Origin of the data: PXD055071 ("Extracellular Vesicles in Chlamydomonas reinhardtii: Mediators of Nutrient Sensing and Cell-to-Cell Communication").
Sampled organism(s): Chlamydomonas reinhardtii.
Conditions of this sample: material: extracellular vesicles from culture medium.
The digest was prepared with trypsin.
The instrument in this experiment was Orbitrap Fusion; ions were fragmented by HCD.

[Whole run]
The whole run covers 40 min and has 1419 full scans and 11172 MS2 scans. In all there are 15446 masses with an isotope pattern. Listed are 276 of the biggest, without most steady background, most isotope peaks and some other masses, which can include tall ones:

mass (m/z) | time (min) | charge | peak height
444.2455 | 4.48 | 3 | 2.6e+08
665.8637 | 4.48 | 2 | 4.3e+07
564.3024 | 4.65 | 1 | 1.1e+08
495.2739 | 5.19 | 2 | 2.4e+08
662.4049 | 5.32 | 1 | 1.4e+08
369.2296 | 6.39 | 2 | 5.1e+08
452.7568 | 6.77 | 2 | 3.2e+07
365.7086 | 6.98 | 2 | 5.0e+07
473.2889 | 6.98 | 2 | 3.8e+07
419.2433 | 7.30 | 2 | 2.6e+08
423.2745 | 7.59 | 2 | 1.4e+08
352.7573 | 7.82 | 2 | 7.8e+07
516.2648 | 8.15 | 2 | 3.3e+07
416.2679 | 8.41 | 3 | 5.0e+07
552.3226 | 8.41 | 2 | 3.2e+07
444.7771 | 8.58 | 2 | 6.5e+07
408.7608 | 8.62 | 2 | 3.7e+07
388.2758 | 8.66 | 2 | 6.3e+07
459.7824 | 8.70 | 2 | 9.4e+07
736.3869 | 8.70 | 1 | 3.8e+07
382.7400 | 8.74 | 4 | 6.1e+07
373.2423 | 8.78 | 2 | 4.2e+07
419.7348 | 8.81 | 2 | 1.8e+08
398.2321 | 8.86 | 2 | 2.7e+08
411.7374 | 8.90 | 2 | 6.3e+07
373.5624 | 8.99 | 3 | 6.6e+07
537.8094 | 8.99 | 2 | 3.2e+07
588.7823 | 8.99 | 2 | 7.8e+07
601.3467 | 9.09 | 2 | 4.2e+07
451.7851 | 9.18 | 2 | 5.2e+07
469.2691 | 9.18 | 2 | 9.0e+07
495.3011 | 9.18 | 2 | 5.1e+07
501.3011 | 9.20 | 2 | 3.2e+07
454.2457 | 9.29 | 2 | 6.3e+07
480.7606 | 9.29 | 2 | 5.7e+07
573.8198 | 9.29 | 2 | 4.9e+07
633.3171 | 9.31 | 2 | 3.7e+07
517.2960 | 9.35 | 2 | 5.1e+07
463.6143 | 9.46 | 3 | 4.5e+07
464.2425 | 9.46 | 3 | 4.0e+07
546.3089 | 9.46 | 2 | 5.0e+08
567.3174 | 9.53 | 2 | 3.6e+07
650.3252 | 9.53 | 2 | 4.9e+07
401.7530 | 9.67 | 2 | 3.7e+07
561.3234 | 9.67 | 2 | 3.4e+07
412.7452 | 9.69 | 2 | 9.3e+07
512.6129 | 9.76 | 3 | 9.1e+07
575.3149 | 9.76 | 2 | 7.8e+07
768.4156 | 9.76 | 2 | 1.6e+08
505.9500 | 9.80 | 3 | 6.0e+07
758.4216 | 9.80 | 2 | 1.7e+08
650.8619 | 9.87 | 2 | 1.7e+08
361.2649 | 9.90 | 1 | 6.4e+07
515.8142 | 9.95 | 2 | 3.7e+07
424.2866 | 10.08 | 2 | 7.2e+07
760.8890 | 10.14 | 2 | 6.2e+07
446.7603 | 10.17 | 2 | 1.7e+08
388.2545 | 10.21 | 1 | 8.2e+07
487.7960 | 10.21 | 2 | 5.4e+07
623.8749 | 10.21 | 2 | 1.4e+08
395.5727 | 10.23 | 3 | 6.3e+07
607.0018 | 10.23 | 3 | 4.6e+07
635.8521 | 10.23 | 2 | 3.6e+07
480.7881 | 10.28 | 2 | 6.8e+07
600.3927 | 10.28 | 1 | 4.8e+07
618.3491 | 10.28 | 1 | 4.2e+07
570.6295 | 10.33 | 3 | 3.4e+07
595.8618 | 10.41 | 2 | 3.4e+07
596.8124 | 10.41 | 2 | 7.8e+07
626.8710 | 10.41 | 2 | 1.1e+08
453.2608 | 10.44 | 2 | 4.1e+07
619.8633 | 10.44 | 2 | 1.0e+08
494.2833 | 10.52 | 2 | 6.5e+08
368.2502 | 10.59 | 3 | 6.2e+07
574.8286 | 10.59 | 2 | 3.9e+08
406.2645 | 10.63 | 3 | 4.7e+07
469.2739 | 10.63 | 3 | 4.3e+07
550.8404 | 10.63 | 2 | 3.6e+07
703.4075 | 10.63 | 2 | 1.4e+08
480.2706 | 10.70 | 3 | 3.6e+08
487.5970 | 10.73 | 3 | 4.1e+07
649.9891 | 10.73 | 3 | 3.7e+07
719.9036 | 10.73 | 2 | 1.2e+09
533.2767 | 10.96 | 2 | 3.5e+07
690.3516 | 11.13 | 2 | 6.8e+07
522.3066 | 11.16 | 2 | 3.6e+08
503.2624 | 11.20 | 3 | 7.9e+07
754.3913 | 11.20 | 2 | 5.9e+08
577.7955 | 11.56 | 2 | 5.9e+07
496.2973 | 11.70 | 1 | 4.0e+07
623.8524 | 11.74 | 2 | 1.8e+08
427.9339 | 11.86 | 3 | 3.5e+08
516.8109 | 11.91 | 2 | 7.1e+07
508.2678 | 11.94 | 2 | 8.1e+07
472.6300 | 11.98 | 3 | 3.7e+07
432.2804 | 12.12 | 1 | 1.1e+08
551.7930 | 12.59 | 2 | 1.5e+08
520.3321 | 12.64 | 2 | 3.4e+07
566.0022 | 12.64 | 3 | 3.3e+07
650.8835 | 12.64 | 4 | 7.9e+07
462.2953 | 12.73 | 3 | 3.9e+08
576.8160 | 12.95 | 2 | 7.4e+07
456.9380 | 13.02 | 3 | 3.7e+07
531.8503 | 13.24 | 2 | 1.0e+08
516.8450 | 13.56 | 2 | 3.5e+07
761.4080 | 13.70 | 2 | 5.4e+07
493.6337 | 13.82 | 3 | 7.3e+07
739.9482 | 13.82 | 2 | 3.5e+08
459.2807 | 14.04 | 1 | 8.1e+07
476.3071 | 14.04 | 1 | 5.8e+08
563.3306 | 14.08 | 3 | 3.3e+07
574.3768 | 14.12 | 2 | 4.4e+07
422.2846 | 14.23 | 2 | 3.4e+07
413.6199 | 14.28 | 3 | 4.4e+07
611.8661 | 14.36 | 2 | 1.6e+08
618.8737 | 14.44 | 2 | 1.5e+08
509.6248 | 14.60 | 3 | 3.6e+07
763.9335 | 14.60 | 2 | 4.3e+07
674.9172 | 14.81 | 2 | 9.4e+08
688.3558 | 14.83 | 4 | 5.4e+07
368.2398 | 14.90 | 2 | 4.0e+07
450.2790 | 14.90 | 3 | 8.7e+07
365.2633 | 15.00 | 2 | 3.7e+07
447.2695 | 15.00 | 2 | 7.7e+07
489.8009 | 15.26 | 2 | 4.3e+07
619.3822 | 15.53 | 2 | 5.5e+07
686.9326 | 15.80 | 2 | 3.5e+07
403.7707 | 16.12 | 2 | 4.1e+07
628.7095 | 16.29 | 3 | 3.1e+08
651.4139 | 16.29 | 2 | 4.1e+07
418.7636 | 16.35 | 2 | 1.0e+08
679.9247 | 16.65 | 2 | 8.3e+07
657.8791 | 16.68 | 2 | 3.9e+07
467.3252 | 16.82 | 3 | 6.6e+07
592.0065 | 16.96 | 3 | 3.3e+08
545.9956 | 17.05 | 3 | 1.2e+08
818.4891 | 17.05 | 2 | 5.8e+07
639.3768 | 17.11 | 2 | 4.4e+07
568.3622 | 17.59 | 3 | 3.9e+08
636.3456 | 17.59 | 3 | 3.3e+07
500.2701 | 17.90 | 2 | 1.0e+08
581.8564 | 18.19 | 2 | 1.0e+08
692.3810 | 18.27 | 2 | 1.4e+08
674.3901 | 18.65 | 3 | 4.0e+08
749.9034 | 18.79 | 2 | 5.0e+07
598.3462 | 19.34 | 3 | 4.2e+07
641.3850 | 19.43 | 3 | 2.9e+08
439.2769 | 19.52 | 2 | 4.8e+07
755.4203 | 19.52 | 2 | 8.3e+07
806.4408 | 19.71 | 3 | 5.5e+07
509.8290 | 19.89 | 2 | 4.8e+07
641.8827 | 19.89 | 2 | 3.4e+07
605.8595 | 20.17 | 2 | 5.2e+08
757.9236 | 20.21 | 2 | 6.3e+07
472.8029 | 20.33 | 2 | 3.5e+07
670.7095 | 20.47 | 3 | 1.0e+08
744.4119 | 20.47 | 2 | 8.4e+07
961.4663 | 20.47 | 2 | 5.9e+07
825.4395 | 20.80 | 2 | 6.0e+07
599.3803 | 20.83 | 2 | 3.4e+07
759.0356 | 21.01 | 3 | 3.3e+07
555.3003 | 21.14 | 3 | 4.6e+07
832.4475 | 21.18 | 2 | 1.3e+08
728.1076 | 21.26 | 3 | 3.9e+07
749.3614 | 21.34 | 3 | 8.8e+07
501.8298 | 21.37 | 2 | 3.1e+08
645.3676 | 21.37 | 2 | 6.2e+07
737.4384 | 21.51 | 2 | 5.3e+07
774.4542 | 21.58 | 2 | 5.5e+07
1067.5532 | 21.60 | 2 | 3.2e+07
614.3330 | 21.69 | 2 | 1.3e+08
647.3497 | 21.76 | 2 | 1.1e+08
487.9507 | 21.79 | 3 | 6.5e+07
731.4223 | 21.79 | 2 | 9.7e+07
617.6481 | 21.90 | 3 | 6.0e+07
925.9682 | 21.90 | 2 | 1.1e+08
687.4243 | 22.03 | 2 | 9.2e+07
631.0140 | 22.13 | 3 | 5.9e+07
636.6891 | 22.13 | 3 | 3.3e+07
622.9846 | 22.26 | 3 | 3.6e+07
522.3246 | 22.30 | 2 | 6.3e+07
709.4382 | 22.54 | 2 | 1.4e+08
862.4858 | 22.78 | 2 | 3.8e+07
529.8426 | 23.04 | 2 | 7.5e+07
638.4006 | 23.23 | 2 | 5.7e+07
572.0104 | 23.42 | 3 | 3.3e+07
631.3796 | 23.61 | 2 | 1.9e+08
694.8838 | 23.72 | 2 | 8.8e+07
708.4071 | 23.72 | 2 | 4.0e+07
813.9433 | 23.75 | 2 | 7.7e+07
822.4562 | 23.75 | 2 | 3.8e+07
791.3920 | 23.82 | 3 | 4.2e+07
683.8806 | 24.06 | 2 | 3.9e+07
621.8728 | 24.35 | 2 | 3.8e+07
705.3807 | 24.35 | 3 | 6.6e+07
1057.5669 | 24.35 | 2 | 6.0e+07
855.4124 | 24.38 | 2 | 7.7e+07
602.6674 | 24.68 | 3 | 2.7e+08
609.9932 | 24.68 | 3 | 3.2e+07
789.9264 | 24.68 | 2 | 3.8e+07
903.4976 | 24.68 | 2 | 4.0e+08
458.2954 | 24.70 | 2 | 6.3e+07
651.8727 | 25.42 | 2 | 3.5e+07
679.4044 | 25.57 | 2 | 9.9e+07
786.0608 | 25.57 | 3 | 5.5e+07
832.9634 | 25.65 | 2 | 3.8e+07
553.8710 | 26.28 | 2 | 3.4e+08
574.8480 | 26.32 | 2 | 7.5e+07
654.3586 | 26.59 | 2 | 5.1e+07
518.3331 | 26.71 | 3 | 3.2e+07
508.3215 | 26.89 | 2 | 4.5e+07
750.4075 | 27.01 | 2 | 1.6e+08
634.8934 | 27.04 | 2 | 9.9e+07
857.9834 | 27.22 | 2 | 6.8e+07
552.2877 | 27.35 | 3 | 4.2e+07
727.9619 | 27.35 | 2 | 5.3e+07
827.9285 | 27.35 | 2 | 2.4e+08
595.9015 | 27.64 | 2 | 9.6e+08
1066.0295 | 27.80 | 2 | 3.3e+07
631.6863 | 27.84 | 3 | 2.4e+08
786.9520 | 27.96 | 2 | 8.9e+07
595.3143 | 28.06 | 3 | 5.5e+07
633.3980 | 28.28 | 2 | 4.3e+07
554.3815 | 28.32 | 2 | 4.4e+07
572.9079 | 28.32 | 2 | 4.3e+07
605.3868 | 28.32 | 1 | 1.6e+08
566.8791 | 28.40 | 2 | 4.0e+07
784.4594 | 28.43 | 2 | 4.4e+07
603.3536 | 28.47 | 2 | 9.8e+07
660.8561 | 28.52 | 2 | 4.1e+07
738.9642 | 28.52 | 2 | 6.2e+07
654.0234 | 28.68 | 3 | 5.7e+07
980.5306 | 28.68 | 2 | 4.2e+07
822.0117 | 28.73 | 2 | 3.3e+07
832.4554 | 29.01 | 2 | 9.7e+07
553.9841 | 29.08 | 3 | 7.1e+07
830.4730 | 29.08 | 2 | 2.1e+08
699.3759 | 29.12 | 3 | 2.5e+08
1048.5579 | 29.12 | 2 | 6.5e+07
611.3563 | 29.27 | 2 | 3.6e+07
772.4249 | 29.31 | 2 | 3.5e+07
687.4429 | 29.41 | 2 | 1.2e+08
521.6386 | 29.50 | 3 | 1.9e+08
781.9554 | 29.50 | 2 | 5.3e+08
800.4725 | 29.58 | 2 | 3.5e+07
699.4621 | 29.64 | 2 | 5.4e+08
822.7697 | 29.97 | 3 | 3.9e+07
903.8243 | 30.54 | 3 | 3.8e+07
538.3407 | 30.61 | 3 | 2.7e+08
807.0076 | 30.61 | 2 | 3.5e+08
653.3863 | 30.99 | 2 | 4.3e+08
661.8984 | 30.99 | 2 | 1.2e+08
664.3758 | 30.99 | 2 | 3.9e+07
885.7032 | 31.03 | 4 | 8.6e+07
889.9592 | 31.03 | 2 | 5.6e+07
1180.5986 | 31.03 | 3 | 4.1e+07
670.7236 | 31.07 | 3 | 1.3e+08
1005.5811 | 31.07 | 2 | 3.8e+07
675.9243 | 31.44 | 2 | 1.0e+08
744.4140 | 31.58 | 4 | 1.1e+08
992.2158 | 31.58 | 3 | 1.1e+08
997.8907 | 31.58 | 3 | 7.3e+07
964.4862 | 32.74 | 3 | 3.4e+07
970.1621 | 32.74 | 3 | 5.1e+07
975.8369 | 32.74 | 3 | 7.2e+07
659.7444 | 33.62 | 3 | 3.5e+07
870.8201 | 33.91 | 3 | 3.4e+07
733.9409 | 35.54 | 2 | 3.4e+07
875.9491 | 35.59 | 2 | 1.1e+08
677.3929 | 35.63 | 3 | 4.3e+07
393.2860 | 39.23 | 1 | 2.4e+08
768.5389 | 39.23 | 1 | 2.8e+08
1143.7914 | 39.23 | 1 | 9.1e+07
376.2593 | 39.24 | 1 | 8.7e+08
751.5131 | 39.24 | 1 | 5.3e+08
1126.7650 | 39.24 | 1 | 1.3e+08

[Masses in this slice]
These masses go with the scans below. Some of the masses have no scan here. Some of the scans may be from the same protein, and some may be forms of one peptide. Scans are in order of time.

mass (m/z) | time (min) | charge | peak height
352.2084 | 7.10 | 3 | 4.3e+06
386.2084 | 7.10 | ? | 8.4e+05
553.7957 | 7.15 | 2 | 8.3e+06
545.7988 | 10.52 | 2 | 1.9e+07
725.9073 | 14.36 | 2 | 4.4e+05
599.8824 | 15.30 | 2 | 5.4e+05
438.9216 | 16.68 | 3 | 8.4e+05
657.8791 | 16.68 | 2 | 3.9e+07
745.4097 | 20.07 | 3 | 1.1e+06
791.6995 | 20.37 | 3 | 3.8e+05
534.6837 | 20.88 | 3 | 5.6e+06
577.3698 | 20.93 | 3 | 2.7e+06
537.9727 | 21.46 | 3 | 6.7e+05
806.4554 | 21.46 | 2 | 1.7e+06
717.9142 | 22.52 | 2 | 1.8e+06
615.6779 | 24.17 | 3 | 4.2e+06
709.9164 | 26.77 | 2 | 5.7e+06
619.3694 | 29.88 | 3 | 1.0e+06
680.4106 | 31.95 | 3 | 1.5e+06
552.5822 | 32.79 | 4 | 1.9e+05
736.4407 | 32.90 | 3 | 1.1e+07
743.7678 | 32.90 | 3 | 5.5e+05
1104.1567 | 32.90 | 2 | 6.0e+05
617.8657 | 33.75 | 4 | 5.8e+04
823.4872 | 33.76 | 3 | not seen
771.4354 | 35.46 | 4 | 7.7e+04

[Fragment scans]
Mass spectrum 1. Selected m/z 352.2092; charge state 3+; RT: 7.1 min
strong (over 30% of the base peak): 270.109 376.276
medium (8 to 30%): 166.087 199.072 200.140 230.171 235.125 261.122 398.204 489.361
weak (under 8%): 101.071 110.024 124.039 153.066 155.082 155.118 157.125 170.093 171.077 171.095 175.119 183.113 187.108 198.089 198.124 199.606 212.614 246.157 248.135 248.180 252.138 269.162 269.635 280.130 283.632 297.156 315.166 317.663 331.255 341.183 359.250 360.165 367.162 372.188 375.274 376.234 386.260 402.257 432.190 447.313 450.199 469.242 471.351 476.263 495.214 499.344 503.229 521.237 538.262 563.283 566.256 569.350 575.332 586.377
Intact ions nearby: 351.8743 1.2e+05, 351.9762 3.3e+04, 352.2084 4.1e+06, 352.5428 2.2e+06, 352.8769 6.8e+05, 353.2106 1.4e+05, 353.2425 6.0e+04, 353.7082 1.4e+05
Assigned peaks: no assignments
Likeliest peptide: none found

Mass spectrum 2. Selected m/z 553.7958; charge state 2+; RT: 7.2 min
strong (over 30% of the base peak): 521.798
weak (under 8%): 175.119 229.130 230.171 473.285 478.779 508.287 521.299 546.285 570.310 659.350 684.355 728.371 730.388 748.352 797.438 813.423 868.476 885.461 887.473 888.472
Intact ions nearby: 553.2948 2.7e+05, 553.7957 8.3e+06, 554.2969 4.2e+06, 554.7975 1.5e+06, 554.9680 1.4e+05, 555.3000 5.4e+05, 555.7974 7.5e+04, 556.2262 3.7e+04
Assigned peaks:
y1 175.12
y4 473.29
y6 659.35
y7 730.39
b5 748.35
y2-17 229.13
b4-64 570.31
b5-64 684.36
b6-64 797.44
b7-64 868.48
precursor-64(2+) 521.80
cleaved tag 230.17
Likeliest peptide: (+229.16)-M(+15.99)AGENLAR
Confidence: good
Lower-ranked matches: none close
Source protein: Peptidase M11 gametolysin domain-containing protein (CHLRE_09g396772v5, A0A2K3DEM9)

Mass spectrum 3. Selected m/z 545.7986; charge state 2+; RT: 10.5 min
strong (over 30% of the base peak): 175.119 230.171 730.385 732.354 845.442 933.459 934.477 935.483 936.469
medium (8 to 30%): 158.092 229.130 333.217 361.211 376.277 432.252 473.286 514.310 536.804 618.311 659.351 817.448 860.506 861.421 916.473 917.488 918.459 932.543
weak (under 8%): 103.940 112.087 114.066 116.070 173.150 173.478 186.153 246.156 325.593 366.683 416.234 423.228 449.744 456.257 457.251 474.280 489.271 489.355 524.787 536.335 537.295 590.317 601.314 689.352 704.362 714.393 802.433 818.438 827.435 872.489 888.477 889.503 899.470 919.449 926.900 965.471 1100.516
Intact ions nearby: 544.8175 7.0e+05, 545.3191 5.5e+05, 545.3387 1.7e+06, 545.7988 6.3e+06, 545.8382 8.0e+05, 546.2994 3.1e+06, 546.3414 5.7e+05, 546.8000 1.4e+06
Compared with scan 2, this peptide measures about 15.99 Da lighter. The peaks in common include that scan's y1, y4, y6 and y7. Shifted by that mass: that scan's b5 to 732.35.
Assigned peaks:
y1 175.12
y2 246.16
y4 473.29
y6 659.35
y7 730.39
b1 361.21
b2 432.25
b3 489.27
b4 618.31
b5 732.35
b6 845.44
b7 916.47
y1-17 158.09
y2-17 229.13
y4-17 456.26
b6-18 827.44
a1 333.22
a4 590.32
a5 704.36
a6 817.45
a7 888.48
imm R-17 112.09
cleaved tag 230.17
Likeliest peptide: (+229.16)-MAGENLAR
Confidence: firm
Lower-ranked matches: none close
Source protein: Peptidase M11 gametolysin domain-containing protein (CHLRE_09g396772v5, A0A2K3DEM9)

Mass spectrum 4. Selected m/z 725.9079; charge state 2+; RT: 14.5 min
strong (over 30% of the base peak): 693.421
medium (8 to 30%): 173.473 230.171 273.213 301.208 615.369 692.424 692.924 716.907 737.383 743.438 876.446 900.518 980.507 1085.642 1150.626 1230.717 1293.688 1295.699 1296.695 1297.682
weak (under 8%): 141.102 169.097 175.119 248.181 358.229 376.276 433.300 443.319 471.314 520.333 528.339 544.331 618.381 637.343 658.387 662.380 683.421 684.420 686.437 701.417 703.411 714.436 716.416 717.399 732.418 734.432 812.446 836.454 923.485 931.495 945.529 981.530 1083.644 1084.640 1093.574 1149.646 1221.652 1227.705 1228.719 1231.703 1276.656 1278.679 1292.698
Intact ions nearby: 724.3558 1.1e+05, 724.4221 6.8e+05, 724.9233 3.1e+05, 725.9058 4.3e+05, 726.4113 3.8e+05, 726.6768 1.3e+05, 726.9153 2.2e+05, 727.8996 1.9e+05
Assigned peaks:
y1 376.28
y2 433.30
y3 520.33
y5 737.38
y6 836.45
y7 923.49
y8 980.51
y10 1150.63
b1 301.21
b2 358.23
b3 471.31
b4 528.34
b5 615.37
b6 714.44
b8 931.50
a1 273.21
a3 443.32
precursor-18(2+) 716.91
precursor-17(2+) 717.40
cleaved tag 230.17
Likeliest peptide: (+229.16)-AGLGSVGC(+57.02)SGK(+229.16)
Confidence: firm
Lower-ranked matches: none close
Source protein: Peptidase M11 gametolysin domain-containing protein (CHLRE_09g396772v5, A0A2K3DEM9)

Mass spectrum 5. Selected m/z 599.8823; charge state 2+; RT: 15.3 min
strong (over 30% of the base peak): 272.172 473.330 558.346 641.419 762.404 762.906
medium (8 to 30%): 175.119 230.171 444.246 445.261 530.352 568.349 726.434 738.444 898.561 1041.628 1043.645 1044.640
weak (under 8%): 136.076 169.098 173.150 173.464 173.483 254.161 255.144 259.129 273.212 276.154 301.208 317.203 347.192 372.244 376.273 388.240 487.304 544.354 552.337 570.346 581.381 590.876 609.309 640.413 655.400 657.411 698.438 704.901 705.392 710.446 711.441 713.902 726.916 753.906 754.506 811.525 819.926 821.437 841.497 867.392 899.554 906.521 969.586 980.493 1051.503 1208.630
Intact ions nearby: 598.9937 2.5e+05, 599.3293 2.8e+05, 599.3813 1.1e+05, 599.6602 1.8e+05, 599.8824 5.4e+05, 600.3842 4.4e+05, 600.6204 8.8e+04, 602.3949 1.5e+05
Assigned peaks:
y1 376.27
y2 473.33
y4 641.42
y5 754.51
y6 811.53
y7 898.56
b1 301.21
b2 388.24
b3 445.26
b4 558.35
b5 655.40
b6 726.43
a1 273.21
a4 530.35
a6 698.44
precursor-18(2+) 590.88
cleaved tag 230.17
Likeliest peptide: (+229.16)-ASGLPAPK(+229.16)
Confidence: firm
Lower-ranked matches: none close
Source protein: enoyl-[acyl-carrier-protein] reductase (CHLRE_01g035350v5, A0A2K3E708)

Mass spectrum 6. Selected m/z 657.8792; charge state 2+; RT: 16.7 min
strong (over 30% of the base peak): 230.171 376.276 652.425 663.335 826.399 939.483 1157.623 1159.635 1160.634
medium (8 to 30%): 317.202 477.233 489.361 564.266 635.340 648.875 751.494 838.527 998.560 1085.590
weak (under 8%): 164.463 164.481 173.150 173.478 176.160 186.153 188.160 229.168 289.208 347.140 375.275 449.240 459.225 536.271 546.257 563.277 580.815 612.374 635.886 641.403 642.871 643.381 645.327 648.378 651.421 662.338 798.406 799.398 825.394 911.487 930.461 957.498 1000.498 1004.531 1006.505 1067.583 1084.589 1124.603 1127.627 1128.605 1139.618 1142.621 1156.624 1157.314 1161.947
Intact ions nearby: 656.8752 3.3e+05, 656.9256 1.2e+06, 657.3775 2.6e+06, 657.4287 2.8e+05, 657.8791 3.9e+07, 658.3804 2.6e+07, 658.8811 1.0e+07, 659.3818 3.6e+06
Assigned peaks:
y1 376.28
y2 489.36
y3 652.43
y4 751.49
y5 838.53
y6 998.56
b1 317.20
b2 477.23
b3 564.27
b4 663.34
b5 826.40
b6 939.48
b2-18 459.23
b3-18 546.26
b4-18 645.33
a1 289.21
a2 449.24
a3 536.27
a4 635.34
a5 798.41
a6 911.49
precursor-18(2+) 648.88
int. C(+57.02)SV 347.14
cleaved tag 230.17
Likeliest peptide: (+229.16)-SC(+57.02)SVYIK(+229.16)
Confidence: firm
Lower-ranked matches: none close
Source protein: Peptidase M11 gametolysin domain-containing protein (CHLRE_09g396772v5, A0A2K3DEM9)

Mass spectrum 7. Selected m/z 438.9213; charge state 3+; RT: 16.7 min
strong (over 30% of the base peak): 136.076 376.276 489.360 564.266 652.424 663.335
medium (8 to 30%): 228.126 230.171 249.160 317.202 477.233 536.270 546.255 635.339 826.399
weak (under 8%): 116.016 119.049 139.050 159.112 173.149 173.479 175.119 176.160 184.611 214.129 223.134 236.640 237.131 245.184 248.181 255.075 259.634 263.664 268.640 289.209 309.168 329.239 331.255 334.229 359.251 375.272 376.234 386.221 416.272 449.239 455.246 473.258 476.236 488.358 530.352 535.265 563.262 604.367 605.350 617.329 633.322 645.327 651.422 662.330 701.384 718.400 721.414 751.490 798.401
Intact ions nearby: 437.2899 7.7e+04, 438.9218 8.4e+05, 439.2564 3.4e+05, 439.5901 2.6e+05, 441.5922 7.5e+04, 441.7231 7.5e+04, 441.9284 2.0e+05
Same neutral mass as scan 6, in a different charge state and at about the same time. Recurring here: scan 6's b2, b3, b4, b5, y1, y2, y3 and y4.
Assigned peaks:
y1 376.28
y2 489.36
y2(2+) 245.18
y3 652.42
y4 751.49
b1 317.20
b2 477.23
b3 564.27
b4 663.34
b5 826.40
y1-17 359.25
b3-18 546.26
b4-18 645.33
a1 289.21
a2 449.24
a3 536.27
a4 635.34
a5 798.40
imm Y 136.08
cleaved tag 230.17
Likeliest peptide: (+229.16)-SC(+57.02)SVYIK(+229.16)
Confidence: firm
Lower-ranked matches: none close
Source protein: Peptidase M11 gametolysin domain-containing protein (CHLRE_09g396772v5, A0A2K3DEM9)

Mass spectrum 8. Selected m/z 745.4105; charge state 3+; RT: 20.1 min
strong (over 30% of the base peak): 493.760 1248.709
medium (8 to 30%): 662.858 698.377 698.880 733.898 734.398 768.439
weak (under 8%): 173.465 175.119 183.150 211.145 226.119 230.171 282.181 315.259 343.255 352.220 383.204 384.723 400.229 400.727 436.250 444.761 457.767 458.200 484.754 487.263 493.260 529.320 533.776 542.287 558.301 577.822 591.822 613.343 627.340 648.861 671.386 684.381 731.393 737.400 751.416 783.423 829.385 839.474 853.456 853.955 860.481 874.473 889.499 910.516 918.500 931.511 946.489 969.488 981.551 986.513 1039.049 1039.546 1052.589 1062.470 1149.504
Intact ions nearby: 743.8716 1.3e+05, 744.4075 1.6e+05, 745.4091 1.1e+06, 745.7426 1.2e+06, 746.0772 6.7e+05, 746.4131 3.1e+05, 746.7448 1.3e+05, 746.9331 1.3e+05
Assigned peaks:
y1 175.12
y3 400.23
y4 487.26
y5 558.30
y6 671.39
y7 768.44
y7(2+) 384.72
y8 839.47
y9 910.52
y10 981.55
y11 1052.59
y13 1248.71
y17(2+) 853.46
y19(2+) 946.49
b1 343.26
b3 529.32
b5(2+) 400.73
b6(2+) 436.25
b7 986.51
b7(2+) 493.76
b8(2+) 542.29
b9(2+) 591.82
b10(2+) 627.34
b11(2+) 662.86
b12(2+) 698.38
b13(2+) 733.90
y3-17 383.20
y7-17 751.42
b5-17 783.42
b7-17 969.49
b7-18(2+) 484.75
b8-17(2+) 533.78
a1 315.26
int. PL-28 183.15
int. PL 211.15
int. PQ 226.12
int. APL 282.18
int. ADRD 458.20
cleaved tag 230.17
b12(2+) M+1 698.88
b13(2+) M+1 734.40
y17(2+) M+1 853.96
Likeliest peptide: (+229.16)-IADRDADPVAAAAPLASPQR
Confidence: firm
Lower-ranked matches: none close
Source protein: SAC domain-containing protein (CHLRE_09g388750v5, A0A2K3DDN4)

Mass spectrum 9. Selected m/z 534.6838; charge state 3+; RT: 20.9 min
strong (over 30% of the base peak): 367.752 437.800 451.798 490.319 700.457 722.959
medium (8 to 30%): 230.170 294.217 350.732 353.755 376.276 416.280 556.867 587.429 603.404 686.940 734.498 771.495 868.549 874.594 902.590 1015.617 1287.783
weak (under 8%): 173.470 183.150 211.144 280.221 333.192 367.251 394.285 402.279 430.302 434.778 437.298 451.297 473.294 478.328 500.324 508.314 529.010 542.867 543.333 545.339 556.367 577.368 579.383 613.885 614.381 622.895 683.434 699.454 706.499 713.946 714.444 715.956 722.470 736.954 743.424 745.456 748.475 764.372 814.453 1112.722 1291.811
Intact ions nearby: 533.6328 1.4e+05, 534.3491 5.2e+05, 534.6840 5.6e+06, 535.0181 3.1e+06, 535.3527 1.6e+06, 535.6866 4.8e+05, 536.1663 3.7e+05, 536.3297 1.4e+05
Assigned peaks:
y1 376.28
y2 490.32
y3 603.40
y4 700.46
y4(2+) 350.73
y5 771.50
y6 868.55
y6(2+) 434.78
y7 1015.62
y7(2+) 508.31
b1 587.43
b1(2+) 294.22
b2 734.50
b2(2+) 367.75
b3(2+) 416.28
b4 902.59
b4(2+) 451.80
b5(2+) 500.32
b6 1112.72
b6(2+) 556.87
b7(2+) 613.89
y2-17 473.29
y4-17 683.43
a2 706.50
a4 874.59
precursor-17(3+) 529.01
int. PI-28 183.15
int. PI 211.14
cleaved tag 230.17
Likeliest peptide: (+229.16)-K(+229.16)FPAPINK(+229.16)
Confidence: firm
Lower-ranked matches: none close
Source protein: Large ribosomal subunit protein uL1 (RPL10A, Q9SW75)

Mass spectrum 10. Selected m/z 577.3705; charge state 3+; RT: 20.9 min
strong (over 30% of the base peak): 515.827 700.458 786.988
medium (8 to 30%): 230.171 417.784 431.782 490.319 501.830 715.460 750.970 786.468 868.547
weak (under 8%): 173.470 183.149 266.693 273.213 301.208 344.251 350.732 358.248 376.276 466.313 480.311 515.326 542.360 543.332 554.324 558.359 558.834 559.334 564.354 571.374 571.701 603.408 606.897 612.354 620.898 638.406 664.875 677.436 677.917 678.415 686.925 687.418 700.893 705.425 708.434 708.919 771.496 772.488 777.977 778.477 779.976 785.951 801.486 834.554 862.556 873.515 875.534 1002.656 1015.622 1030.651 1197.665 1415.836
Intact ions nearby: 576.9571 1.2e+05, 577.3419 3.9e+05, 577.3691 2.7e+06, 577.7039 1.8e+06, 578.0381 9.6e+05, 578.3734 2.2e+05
Against scan 9, the neutral mass is about 128.06 Da heavier. Recurring here: scan 9's y1, y2, y3, y4, y4(2+), y5, y6 and y7. Moved by the same mass, divided by the ion's charge: scan 9's b1(2+) to 358.25 (b3(2+) here), b2 to 862.56 (b4 here), b2(2+) to 431.78 (b4(2+) here), b3(2+) to 480.31 (b5(2+) here), b4 to 1030.65 (b6 here).
Assigned peaks:
y1 376.28
y2 490.32
y3 603.41
y4 700.46
y4(2+) 350.73
y5 771.50
y6 868.55
y7 1015.62
y9(2+) 715.46
b1 301.21
b3(2+) 358.25
b4 862.56
b4(2+) 431.78
b5(2+) 480.31
b6 1030.65
b6(2+) 515.83
b7(2+) 564.35
b8(2+) 620.90
b9(2+) 677.92
a1 273.21
a6 1002.66
precursor-18(3+) 571.37
precursor-17(3+) 571.70
cleaved tag 230.17
b9(2+) M+1 678.42
Likeliest peptide: (+229.16)-AGK(+229.16)FPAPINK(+229.16)
Confidence: firm
Lower-ranked matches: none close
Source protein: Large ribosomal subunit protein uL1 (RPL10A, Q9SW75)

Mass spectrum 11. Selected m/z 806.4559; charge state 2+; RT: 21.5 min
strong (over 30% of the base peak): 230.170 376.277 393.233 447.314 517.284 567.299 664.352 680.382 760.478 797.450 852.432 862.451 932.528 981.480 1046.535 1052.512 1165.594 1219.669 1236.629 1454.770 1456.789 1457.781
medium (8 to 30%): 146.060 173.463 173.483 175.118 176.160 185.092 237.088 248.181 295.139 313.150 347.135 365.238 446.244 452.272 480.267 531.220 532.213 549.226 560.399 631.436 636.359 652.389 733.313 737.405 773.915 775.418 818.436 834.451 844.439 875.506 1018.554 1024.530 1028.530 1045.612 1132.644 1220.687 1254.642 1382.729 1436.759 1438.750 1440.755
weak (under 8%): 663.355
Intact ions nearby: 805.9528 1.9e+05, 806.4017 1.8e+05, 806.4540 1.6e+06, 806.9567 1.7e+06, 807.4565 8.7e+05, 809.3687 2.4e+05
Assigned peaks:
y1 376.28
y2 447.31
y3 560.40
y4 631.44
y5 760.48
y6 875.51
y7 932.53
y8 1045.61
y9 1132.64
y10 1219.67
b1 393.23
b2 480.27
b3 567.30
b4 680.38
b5 737.41
b6 852.43
b7 981.48
b8 1052.51
b9 1165.59
b10 1236.63
a1 365.24
a2 452.27
a4 652.39
precursor-18(2+) 797.45
cleaved tag 230.17
Likeliest peptide: (+229.16)-YSSLGDEALAK(+229.16)
Confidence: firm
Lower-ranked matches: none close
Source protein: Ysc84 actin-binding domain-containing protein (CHLRE_06g264050v5, A8HX11)

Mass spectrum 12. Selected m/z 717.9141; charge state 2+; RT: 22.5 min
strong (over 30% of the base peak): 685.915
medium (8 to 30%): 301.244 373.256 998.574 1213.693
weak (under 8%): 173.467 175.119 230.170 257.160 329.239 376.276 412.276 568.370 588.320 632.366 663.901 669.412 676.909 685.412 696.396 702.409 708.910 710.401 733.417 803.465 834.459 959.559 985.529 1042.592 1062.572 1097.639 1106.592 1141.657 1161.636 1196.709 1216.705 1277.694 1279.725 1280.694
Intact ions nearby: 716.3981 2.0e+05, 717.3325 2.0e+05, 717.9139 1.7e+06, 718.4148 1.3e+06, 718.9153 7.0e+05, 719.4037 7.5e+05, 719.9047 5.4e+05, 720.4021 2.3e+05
Assigned peaks:
y1 175.12
y3 373.26
y6 702.41
y7 803.47
y9 959.56
y10 1106.59
b1 329.24
b4 632.37
b5 733.42
b6 834.46
b8 1062.57
b9 1161.64
y2-17 257.16
y10-64 1042.59
b2-64 412.28
b4-64 568.37
b5-64 669.41
b8-64 998.57
b9-64 1097.64
b10-64 1196.71
a1 301.24
precursor-64(2+) 685.92
precursor-18(2+) 708.91
cleaved tag 230.17
Likeliest peptide: (+229.16)-VM(+15.99)GVTTLDVVR
Confidence: firm
Lower-ranked matches: none close
Source protein: Malate dehydrogenase, mitochondrial (Q42686)

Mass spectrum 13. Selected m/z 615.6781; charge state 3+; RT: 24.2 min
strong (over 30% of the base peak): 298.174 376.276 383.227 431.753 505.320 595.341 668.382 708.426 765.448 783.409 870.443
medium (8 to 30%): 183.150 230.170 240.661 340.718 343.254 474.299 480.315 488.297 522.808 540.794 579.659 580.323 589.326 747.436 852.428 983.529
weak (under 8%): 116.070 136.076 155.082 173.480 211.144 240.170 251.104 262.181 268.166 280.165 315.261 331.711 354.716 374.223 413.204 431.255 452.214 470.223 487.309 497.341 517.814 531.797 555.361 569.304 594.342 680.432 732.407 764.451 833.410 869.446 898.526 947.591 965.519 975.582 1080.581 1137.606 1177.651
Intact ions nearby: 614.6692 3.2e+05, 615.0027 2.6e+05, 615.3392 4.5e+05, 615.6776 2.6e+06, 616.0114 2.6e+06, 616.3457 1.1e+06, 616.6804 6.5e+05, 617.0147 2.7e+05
Assigned peaks:
y1 376.28
y2 505.32
y3 668.38
y4 783.41
y5 870.44
y6 983.53
y7 1080.58
y7(2+) 540.79
y8 1137.61
y8(2+) 569.30
b1 343.25
b2 480.32
b2(2+) 240.66
b3 595.34
b3(2+) 298.17
b4 708.43
b4(2+) 354.72
b5 765.45
b5(2+) 383.23
b6(2+) 431.75
b7 975.58
b7(2+) 488.30
b9 1177.65
b9(2+) 589.33
y2-18 487.31
y5-18 852.43
y6-18 965.52
b5-18 747.44
b5-18(2+) 374.22
b8-18(2+) 522.81
b9-18(2+) 580.32
a1 315.26
a4 680.43
a7 947.59
int. GP 155.08
int. PL-28 183.15
int. PL 211.14
int. LGP 268.17
int. PLSD 413.20
imm Y 136.08
cleaved tag 230.17
Likeliest peptide: (+229.16)-IHDLGPLSDYEK(+229.16)
Confidence: firm
Lower-ranked matches: none close
Source protein: Malate dehydrogenase, mitochondrial (Q42686)

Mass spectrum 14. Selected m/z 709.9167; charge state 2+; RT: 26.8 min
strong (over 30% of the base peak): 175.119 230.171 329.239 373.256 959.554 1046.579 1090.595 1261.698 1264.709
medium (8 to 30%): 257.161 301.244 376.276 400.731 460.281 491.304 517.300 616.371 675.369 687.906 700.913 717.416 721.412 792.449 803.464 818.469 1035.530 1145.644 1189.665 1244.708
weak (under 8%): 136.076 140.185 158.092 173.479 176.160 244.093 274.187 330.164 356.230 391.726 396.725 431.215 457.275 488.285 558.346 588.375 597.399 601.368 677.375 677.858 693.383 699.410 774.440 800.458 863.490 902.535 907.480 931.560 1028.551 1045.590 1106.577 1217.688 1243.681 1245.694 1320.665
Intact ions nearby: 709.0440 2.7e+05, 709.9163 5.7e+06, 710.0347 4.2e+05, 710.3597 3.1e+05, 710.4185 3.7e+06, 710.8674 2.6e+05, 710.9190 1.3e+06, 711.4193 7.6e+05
Compared with scan 12, this peptide measures about 15.99 Da lighter. Shared peaks include scan 12's b1, y1, y3, y7 and y9. Shifted by that mass: scan 12's b4 to 616.37, b5 to 717.42, b6 to 818.47, b8 to 1046.58, b9 to 1145.64.
Assigned peaks:
y1 175.12
y2 274.19
y3 373.26
y4 488.29
y5 601.37
y7 803.46
y8 902.54
y9 959.55
y10 1090.60
b1 329.24
b2 460.28
b3 517.30
b4 616.37
b5 717.42
b6 818.47
b7 931.56
b8 1046.58
b9 1145.64
b10 1244.71
y1-17 158.09
y2-17 257.16
y3-17 356.23
b5-18 699.41
b6-18 800.46
a1 301.24
a4 588.38
precursor-18(2+) 700.91
int. TLD 330.16
int. TTLD 431.22
cleaved tag 230.17
Likeliest peptide: (+229.16)-VMGVTTLDVVR
Confidence: firm
Lower-ranked matches: none close
Source protein: Malate dehydrogenase, mitochondrial (Q42686)

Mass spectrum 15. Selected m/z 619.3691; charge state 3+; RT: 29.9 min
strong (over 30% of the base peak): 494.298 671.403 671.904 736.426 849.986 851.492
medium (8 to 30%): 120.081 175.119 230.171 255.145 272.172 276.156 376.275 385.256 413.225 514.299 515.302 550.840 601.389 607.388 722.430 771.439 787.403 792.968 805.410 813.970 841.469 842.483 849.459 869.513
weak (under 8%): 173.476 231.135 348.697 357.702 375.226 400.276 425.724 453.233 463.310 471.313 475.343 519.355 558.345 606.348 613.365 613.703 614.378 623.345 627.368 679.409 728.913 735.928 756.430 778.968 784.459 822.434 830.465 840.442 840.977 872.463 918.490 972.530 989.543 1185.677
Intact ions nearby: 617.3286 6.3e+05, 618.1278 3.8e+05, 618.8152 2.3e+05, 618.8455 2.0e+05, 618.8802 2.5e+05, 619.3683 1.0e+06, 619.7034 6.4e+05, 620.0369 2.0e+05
Assigned peaks:
y1 175.12
y2 272.17
y3 385.26
y4 514.30
y6 756.43
y7 869.51
y9(2+) 671.40
y10(2+) 728.91
b2 400.28
b3 515.30
b5(2+) 494.30
b6(2+) 550.84
b7(2+) 607.39
b8(2+) 671.90
b9(2+) 736.43
b10(2+) 792.97
y2-17 255.15
y7-18 851.49
b10-17(2+) 784.46
precursor-18(3+) 613.37
cleaved tag 230.17
precursor-18(3+) M+1 613.70
Likeliest peptide: (+229.16)-GIDK(+229.16)DILEELPR
Confidence: firm
Lower-ranked matches: none close
Source protein: Uncharacterized protein (CHLRE_05g232100v5, A0A2K3DRX7)

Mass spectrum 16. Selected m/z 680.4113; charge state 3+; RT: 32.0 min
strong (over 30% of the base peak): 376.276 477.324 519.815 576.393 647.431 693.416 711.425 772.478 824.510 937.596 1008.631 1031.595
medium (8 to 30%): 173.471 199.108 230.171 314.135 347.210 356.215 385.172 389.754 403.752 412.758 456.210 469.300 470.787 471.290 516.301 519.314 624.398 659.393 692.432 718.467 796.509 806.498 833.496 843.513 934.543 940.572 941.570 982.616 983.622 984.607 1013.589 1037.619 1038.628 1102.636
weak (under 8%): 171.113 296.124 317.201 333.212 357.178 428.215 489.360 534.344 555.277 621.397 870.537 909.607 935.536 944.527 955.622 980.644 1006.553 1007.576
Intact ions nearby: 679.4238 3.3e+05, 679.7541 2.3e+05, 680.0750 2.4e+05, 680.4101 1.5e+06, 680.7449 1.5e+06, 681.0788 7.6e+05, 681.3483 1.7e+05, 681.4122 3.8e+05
Assigned peaks:
y1 376.28
y2 477.32
y3 576.39
y4 647.43
y5 718.47
y6 833.50
y7 934.54
y8 1031.60
y8(2+) 516.30
y9 1102.64
b1 317.20
b4 624.40
b5 711.43
b6 824.51
b7 937.60
b8 1008.63
y8-18 1013.59
b5-18 693.42
b6-18 806.50
int. AV 171.11
int. PT 199.11
int. PTD-18 296.12
int. PTD 314.14
int. DAAV 357.18
int. APTD 385.17
int. PTDAA 456.21
int. PTDAAV 555.28
int. PPLSLL 621.40
cleaved tag 230.17
Likeliest peptide: (+229.16)-SPPLSLLAPTDAAVTK(+229.16)
Confidence: firm
Lower-ranked matches: none close
Source protein: FAS1 domain-containing protein (CHLRE_17g745097v5, A0A2K3CS22)

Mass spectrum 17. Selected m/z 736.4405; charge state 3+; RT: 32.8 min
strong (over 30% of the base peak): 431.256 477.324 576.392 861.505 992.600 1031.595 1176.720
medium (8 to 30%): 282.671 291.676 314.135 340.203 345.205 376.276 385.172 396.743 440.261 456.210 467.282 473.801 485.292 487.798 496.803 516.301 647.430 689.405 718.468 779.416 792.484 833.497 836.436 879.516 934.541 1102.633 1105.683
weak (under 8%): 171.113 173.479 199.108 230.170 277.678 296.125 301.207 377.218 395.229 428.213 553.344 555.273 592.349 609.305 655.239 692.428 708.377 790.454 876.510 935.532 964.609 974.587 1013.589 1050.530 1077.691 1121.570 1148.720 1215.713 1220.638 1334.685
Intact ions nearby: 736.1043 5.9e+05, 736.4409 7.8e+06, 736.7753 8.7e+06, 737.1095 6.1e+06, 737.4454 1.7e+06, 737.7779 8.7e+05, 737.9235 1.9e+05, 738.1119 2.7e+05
Compared with scan 16, the neutral mass is about 168.09 Da heavier. The peaks in common include scan 16's y3, y4, y5, y6, y7, y8, y8(2+) and y9. Shifted by that mass: scan 16's b1 to 485.29 (b3 here), b4 to 792.48 (b6 here), b5 to 879.52 (b7 here), b6 to 992.60 (b8 here), b7 to 1105.68 (b9 here).
Assigned peaks:
y1 376.28
y2 477.32
y3 576.39
y4 647.43
y5 718.47
y6 833.50
y7 934.54
y8 1031.60
y8(2+) 516.30
y9 1102.63
y10 1215.71
b1 301.21
b3 485.29
b6 792.48
b7 879.52
b8 992.60
b9 1105.68
b10 1176.72
y8-18 1013.59
b3-18 467.28
b7-18 861.51
b8-18 974.59
a8 964.61
a9 1077.69
a10 1148.72
int. AV 171.11
int. PT 199.11
int. PTD-18 296.13
int. PTD 314.14
int. APTD 385.17
int. SPPL 395.23
int. PTDAA 456.21
cleaved tag 230.17
Likeliest peptide: (+229.16)-APSPPLSLLAPTDAAVTK(+229.16)
Confidence: firm
Lower-ranked matches: none close
Source protein: FAS1 domain-containing protein (CHLRE_17g745097v5, A0A2K3CS22)

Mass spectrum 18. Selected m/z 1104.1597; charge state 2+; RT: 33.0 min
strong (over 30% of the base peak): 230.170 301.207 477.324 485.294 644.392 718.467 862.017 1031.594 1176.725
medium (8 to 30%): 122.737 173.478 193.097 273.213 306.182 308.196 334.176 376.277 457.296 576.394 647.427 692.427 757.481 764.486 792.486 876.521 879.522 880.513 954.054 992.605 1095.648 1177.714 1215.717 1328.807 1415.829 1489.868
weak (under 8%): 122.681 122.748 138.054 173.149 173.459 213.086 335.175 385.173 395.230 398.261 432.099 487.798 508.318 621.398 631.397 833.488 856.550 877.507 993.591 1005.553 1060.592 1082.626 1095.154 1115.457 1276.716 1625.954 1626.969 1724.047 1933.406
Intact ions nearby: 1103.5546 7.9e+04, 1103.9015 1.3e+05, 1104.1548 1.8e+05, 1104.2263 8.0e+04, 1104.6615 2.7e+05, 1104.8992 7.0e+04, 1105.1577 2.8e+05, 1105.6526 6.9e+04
The same neutral mass as scan 17, at another charge and at about the same time. Shared peaks include scan 17's y1, y2, y3, y4, y5, y6, y8 and y10.
Assigned peaks:
y1 376.28
y2 477.32
y3 576.39
y4 647.43
y5 718.47
y6 833.49
y8 1031.59
y10 1215.72
y11 1328.81
y12 1415.83
y14 1625.95
y15(2+) 862.02
y17(2+) 954.05
b1 301.21
b2 398.26
b3 485.29
b6 792.49
b7 879.52
b8 992.61
b10 1176.73
b13 1489.87
a1 273.21
a3 457.30
a6 764.49
precursor-18(2+) 1095.15
precursor-17(2+) 1095.65
int. PPL 308.20
int. APTD 385.17
int. SPPL 395.23
int. PPLSLL 621.40
cleaved tag 230.17
y14 M+1 1626.97
Likeliest peptide: (+229.16)-APSPPLSLLAPTDAAVTK(+229.16)
Confidence: firm
Lower-ranked matches: none close
Source protein: FAS1 domain-containing protein (CHLRE_17g745097v5, A0A2K3CS22)

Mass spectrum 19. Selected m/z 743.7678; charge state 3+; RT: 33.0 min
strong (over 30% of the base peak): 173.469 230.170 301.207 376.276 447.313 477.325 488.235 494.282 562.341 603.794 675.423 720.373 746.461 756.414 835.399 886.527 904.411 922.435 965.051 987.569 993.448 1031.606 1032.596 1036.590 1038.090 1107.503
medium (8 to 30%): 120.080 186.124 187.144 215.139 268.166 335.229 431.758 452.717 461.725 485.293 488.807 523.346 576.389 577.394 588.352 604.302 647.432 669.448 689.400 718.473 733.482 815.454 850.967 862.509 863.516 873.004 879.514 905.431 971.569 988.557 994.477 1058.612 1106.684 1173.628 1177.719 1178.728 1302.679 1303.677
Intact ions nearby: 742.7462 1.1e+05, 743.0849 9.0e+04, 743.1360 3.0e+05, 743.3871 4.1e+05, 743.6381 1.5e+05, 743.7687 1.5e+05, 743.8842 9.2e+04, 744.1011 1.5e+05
Assigned peaks:
y1 376.28
y2 477.33
y3 576.39
y4 647.43
y5 718.47
y15(2+) 873.00
y17(2+) 965.05
b1 301.21
b3 485.29
b7 879.51
cleaved tag 230.17
Likeliest peptide: (+229.16)-APSPPLSLLAPTDAAVTK(+229.16) and a sodium ion in place of a proton (+21.982 Da), position not fixed by the fragments
Confidence: tentative
Lower-ranked matches: none close
Source protein: FAS1 domain-containing protein (CHLRE_17g745097v5, A0A2K3CS22), if the peptide is right

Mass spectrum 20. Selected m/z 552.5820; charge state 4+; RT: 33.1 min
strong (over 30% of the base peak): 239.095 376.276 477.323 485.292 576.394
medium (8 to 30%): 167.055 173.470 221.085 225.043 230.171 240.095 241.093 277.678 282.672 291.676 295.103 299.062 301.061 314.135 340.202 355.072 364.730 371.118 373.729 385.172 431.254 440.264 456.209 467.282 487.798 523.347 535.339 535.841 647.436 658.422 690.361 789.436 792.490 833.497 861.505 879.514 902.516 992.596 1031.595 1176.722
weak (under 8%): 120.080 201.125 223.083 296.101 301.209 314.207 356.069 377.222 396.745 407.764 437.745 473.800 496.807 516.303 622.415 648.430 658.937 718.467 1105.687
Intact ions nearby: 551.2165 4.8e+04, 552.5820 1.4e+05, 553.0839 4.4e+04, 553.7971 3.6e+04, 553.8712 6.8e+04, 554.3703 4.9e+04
The same neutral mass as scan 17, at another charge and at about the same time. Shared peaks include scan 17's y1, y2, y3, y4, y5, y6, y8 and y8(2+).
Assigned peaks:
y1 376.28
y2 477.32
y3 576.39
y4 647.44
y5 718.47
y6 833.50
y8 1031.60
y8(2+) 516.30
b1 301.21
b3 485.29
b6 792.49
b7 879.51
b8 992.60
b9 1105.69
b10 1176.72
b3-18 467.28
b7-18 861.51
int. LS 201.13
int. PTD 314.14
int. LSL 314.21
int. APTD 385.17
int. PTDAA 456.21
cleaved tag 230.17
Likeliest peptide: (+229.16)-APSPPLSLLAPTDAAVTK(+229.16)
Confidence: firm
Lower-ranked matches: none close
Source protein: FAS1 domain-containing protein (CHLRE_17g745097v5, A0A2K3CS22)

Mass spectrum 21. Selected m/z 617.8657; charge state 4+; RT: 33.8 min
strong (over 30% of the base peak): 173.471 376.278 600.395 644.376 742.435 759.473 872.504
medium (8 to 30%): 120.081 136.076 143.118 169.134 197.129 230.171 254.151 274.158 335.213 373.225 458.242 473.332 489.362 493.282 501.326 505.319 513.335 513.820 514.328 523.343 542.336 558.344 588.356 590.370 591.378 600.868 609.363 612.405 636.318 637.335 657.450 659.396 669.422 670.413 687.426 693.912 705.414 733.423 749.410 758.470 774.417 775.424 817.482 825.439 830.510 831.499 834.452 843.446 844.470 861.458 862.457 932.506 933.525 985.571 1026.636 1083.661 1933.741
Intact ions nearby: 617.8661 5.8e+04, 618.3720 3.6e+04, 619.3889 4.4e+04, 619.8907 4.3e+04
Assigned peaks:
y1 376.28
y2 513.34
y3 612.41
y4 759.47
y5 830.51
y7 1026.64
y7(2+) 513.82
y8 1083.66
y8(2+) 542.34
y10(2+) 644.38
y11(2+) 693.91
y12(2+) 742.44
b3 501.33
b4 600.40
b5 687.43
b6 758.47
b7 872.50
b5-18 669.42
a3 473.33
int. PV-28 169.13
int. PV 197.13
int. PVG 254.15
int. PVGFG 458.24
imm F 120.08
cleaved tag 230.17
Likeliest peptide: (+229.16)-ATVVSANIPVGFGPVAFVHK(+229.16)
Confidence: firm
Lower-ranked matches: none close
Source protein: FAS1 domain-containing protein (CHLRE_17g745097v5, A0A2K3CS22)

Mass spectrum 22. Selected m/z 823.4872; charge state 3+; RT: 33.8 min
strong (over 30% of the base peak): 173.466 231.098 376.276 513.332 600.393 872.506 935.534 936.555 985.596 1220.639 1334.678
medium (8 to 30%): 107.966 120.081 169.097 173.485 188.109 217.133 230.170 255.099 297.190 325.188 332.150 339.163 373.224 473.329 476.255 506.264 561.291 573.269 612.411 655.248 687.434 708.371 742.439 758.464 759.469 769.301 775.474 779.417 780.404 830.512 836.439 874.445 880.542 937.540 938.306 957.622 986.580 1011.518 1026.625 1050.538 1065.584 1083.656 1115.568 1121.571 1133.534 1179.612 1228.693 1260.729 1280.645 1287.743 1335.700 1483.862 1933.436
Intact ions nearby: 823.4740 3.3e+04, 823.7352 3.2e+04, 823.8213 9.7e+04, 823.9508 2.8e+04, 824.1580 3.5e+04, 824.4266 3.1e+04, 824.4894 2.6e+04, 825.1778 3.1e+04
The same neutral mass as scan 21, at another charge and at about the same time. The peaks in common include that scan's y1, y2, y3, y4, y5, y7, y8 and y12(2+).
Assigned peaks:
y1 376.28
y2 513.33
y3 612.41
y4 759.47
y5 830.51
y7 1026.63
y8 1083.66
y10 1287.74
y12 1483.86
y12(2+) 742.44
b4 600.39
b5 687.43
b6 758.46
b7 872.51
b8 985.60
a3 473.33
int. NIP 325.19
imm F 120.08
cleaved tag 230.17
Likeliest peptide: (+229.16)-ATVVSANIPVGFGPVAFVHK(+229.16)
Confidence: firm
Lower-ranked matches: none close
Source protein: FAS1 domain-containing protein (CHLRE_17g745097v5, A0A2K3CS22)

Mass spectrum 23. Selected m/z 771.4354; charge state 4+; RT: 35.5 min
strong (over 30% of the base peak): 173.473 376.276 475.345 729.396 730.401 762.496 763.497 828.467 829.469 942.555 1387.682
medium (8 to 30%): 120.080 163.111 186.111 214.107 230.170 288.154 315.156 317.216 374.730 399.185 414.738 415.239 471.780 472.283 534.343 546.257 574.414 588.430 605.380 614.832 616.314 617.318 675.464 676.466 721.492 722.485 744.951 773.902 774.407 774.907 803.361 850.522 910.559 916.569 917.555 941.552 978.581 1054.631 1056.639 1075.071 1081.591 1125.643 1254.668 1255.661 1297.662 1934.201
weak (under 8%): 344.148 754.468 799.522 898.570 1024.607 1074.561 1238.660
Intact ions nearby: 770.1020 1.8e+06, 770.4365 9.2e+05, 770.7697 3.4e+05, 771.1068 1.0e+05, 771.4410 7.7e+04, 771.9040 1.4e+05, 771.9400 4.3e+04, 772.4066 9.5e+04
Assigned peaks: no assignments
Likeliest peptide: unknown

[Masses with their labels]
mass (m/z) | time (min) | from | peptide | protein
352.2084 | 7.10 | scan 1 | not assigned | -
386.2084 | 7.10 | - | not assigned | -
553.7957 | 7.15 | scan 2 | (+229.16)-M(+15.99)AGENLAR | Peptidase M11 gametolysin domain-containing protein (A0A2K3DEM9)
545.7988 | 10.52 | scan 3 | (+229.16)-MAGENLAR | Peptidase M11 gametolysin domain-containing protein (A0A2K3DEM9)
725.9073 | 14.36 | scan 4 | (+229.16)-AGLGSVGC(+57.02)SGK(+229.16) | Peptidase M11 gametolysin domain-containing protein (A0A2K3DEM9)
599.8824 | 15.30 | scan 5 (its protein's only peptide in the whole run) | (+229.16)-ASGLPAPK(+229.16) | enoyl-[acyl-carrier-protein] reductase (A0A2K3E708) (rests on one peptide)
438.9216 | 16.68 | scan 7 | (+229.16)-SC(+57.02)SVYIK(+229.16) | Peptidase M11 gametolysin domain-containing protein (A0A2K3DEM9)
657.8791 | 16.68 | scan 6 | (+229.16)-SC(+57.02)SVYIK(+229.16) | Peptidase M11 gametolysin domain-containing protein (A0A2K3DEM9)
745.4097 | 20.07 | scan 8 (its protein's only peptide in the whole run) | (+229.16)-IADRDADPVAAAAPLASPQR | SAC domain-containing protein (A0A2K3DDN4) (rests on one peptide)
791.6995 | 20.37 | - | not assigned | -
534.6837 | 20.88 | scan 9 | (+229.16)-K(+229.16)FPAPINK(+229.16) | RPL10A
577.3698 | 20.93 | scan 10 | (+229.16)-AGK(+229.16)FPAPINK(+229.16) | RPL10A
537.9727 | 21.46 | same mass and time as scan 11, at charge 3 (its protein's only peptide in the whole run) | (+229.16)-YSSLGDEALAK(+229.16) | Ysc84 actin-binding domain-containing protein (A8HX11) (rests on one peptide)
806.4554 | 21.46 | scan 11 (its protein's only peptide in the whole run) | (+229.16)-YSSLGDEALAK(+229.16) | Ysc84 actin-binding domain-containing protein (A8HX11) (rests on one peptide)
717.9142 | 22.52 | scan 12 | (+229.16)-VM(+15.99)GVTTLDVVR | Malate dehydrogenase, mitochondrial (Q42686)
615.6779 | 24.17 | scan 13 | (+229.16)-IHDLGPLSDYEK(+229.16) | Malate dehydrogenase, mitochondrial (Q42686)
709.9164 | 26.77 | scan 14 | (+229.16)-VMGVTTLDVVR | Malate dehydrogenase, mitochondrial (Q42686)
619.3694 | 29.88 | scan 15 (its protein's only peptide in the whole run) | (+229.16)-GIDK(+229.16)DILEELPR | Uncharacterized protein (A0A2K3DRX7) (rests on one peptide)
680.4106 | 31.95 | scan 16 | (+229.16)-SPPLSLLAPTDAAVTK(+229.16) | FAS1 domain-containing protein (A0A2K3CS22)
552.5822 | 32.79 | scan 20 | (+229.16)-APSPPLSLLAPTDAAVTK(+229.16) | FAS1 domain-containing protein (A0A2K3CS22)
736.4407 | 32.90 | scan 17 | (+229.16)-APSPPLSLLAPTDAAVTK(+229.16) | FAS1 domain-containing protein (A0A2K3CS22)
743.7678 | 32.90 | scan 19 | (+229.16)-APSPPLSLLAPTDAAVTK(+229.16) with a sodium ion in place of a proton (+21.982 Da); the site is not settled (only a guess) | FAS1 domain-containing protein (A0A2K3CS22), if the peptide is right
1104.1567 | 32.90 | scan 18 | (+229.16)-APSPPLSLLAPTDAAVTK(+229.16) | FAS1 domain-containing protein (A0A2K3CS22)
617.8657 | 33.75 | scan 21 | (+229.16)-ATVVSANIPVGFGPVAFVHK(+229.16) | FAS1 domain-containing protein (A0A2K3CS22)
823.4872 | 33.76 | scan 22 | (+229.16)-ATVVSANIPVGFGPVAFVHK(+229.16) | FAS1 domain-containing protein (A0A2K3CS22)
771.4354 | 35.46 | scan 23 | not assigned | -

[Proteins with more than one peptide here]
- Scans 2, 3, 4, 6 and 7: 3 peptides of Peptidase M11 gametolysin domain-containing protein (CHLRE_09g396772v5, A0A2K3DEM9). These scans cover residues 232-239 and 268-285 of its 1035 residues.
- Scans 9 and 10: 2 peptides of Large ribosomal subunit protein uL1 (RPL10A, Q9SW75). These scans cover residues 129-138 of its 213 residues.
- Scans 12, 13 and 14: 2 peptides of Malate dehydrogenase, mitochondrial (Q42686). These scans cover residues 203-213 and 338-349 of its 373 residues.
- Scans 16, 17, 18, 20, 21 and 22: 3 peptides of FAS1 domain-containing protein (CHLRE_17g745097v5, A0A2K3CS22). These scans cover residues 694-713 and 754-771 of its 904 residues. Scan 19 may belong here too.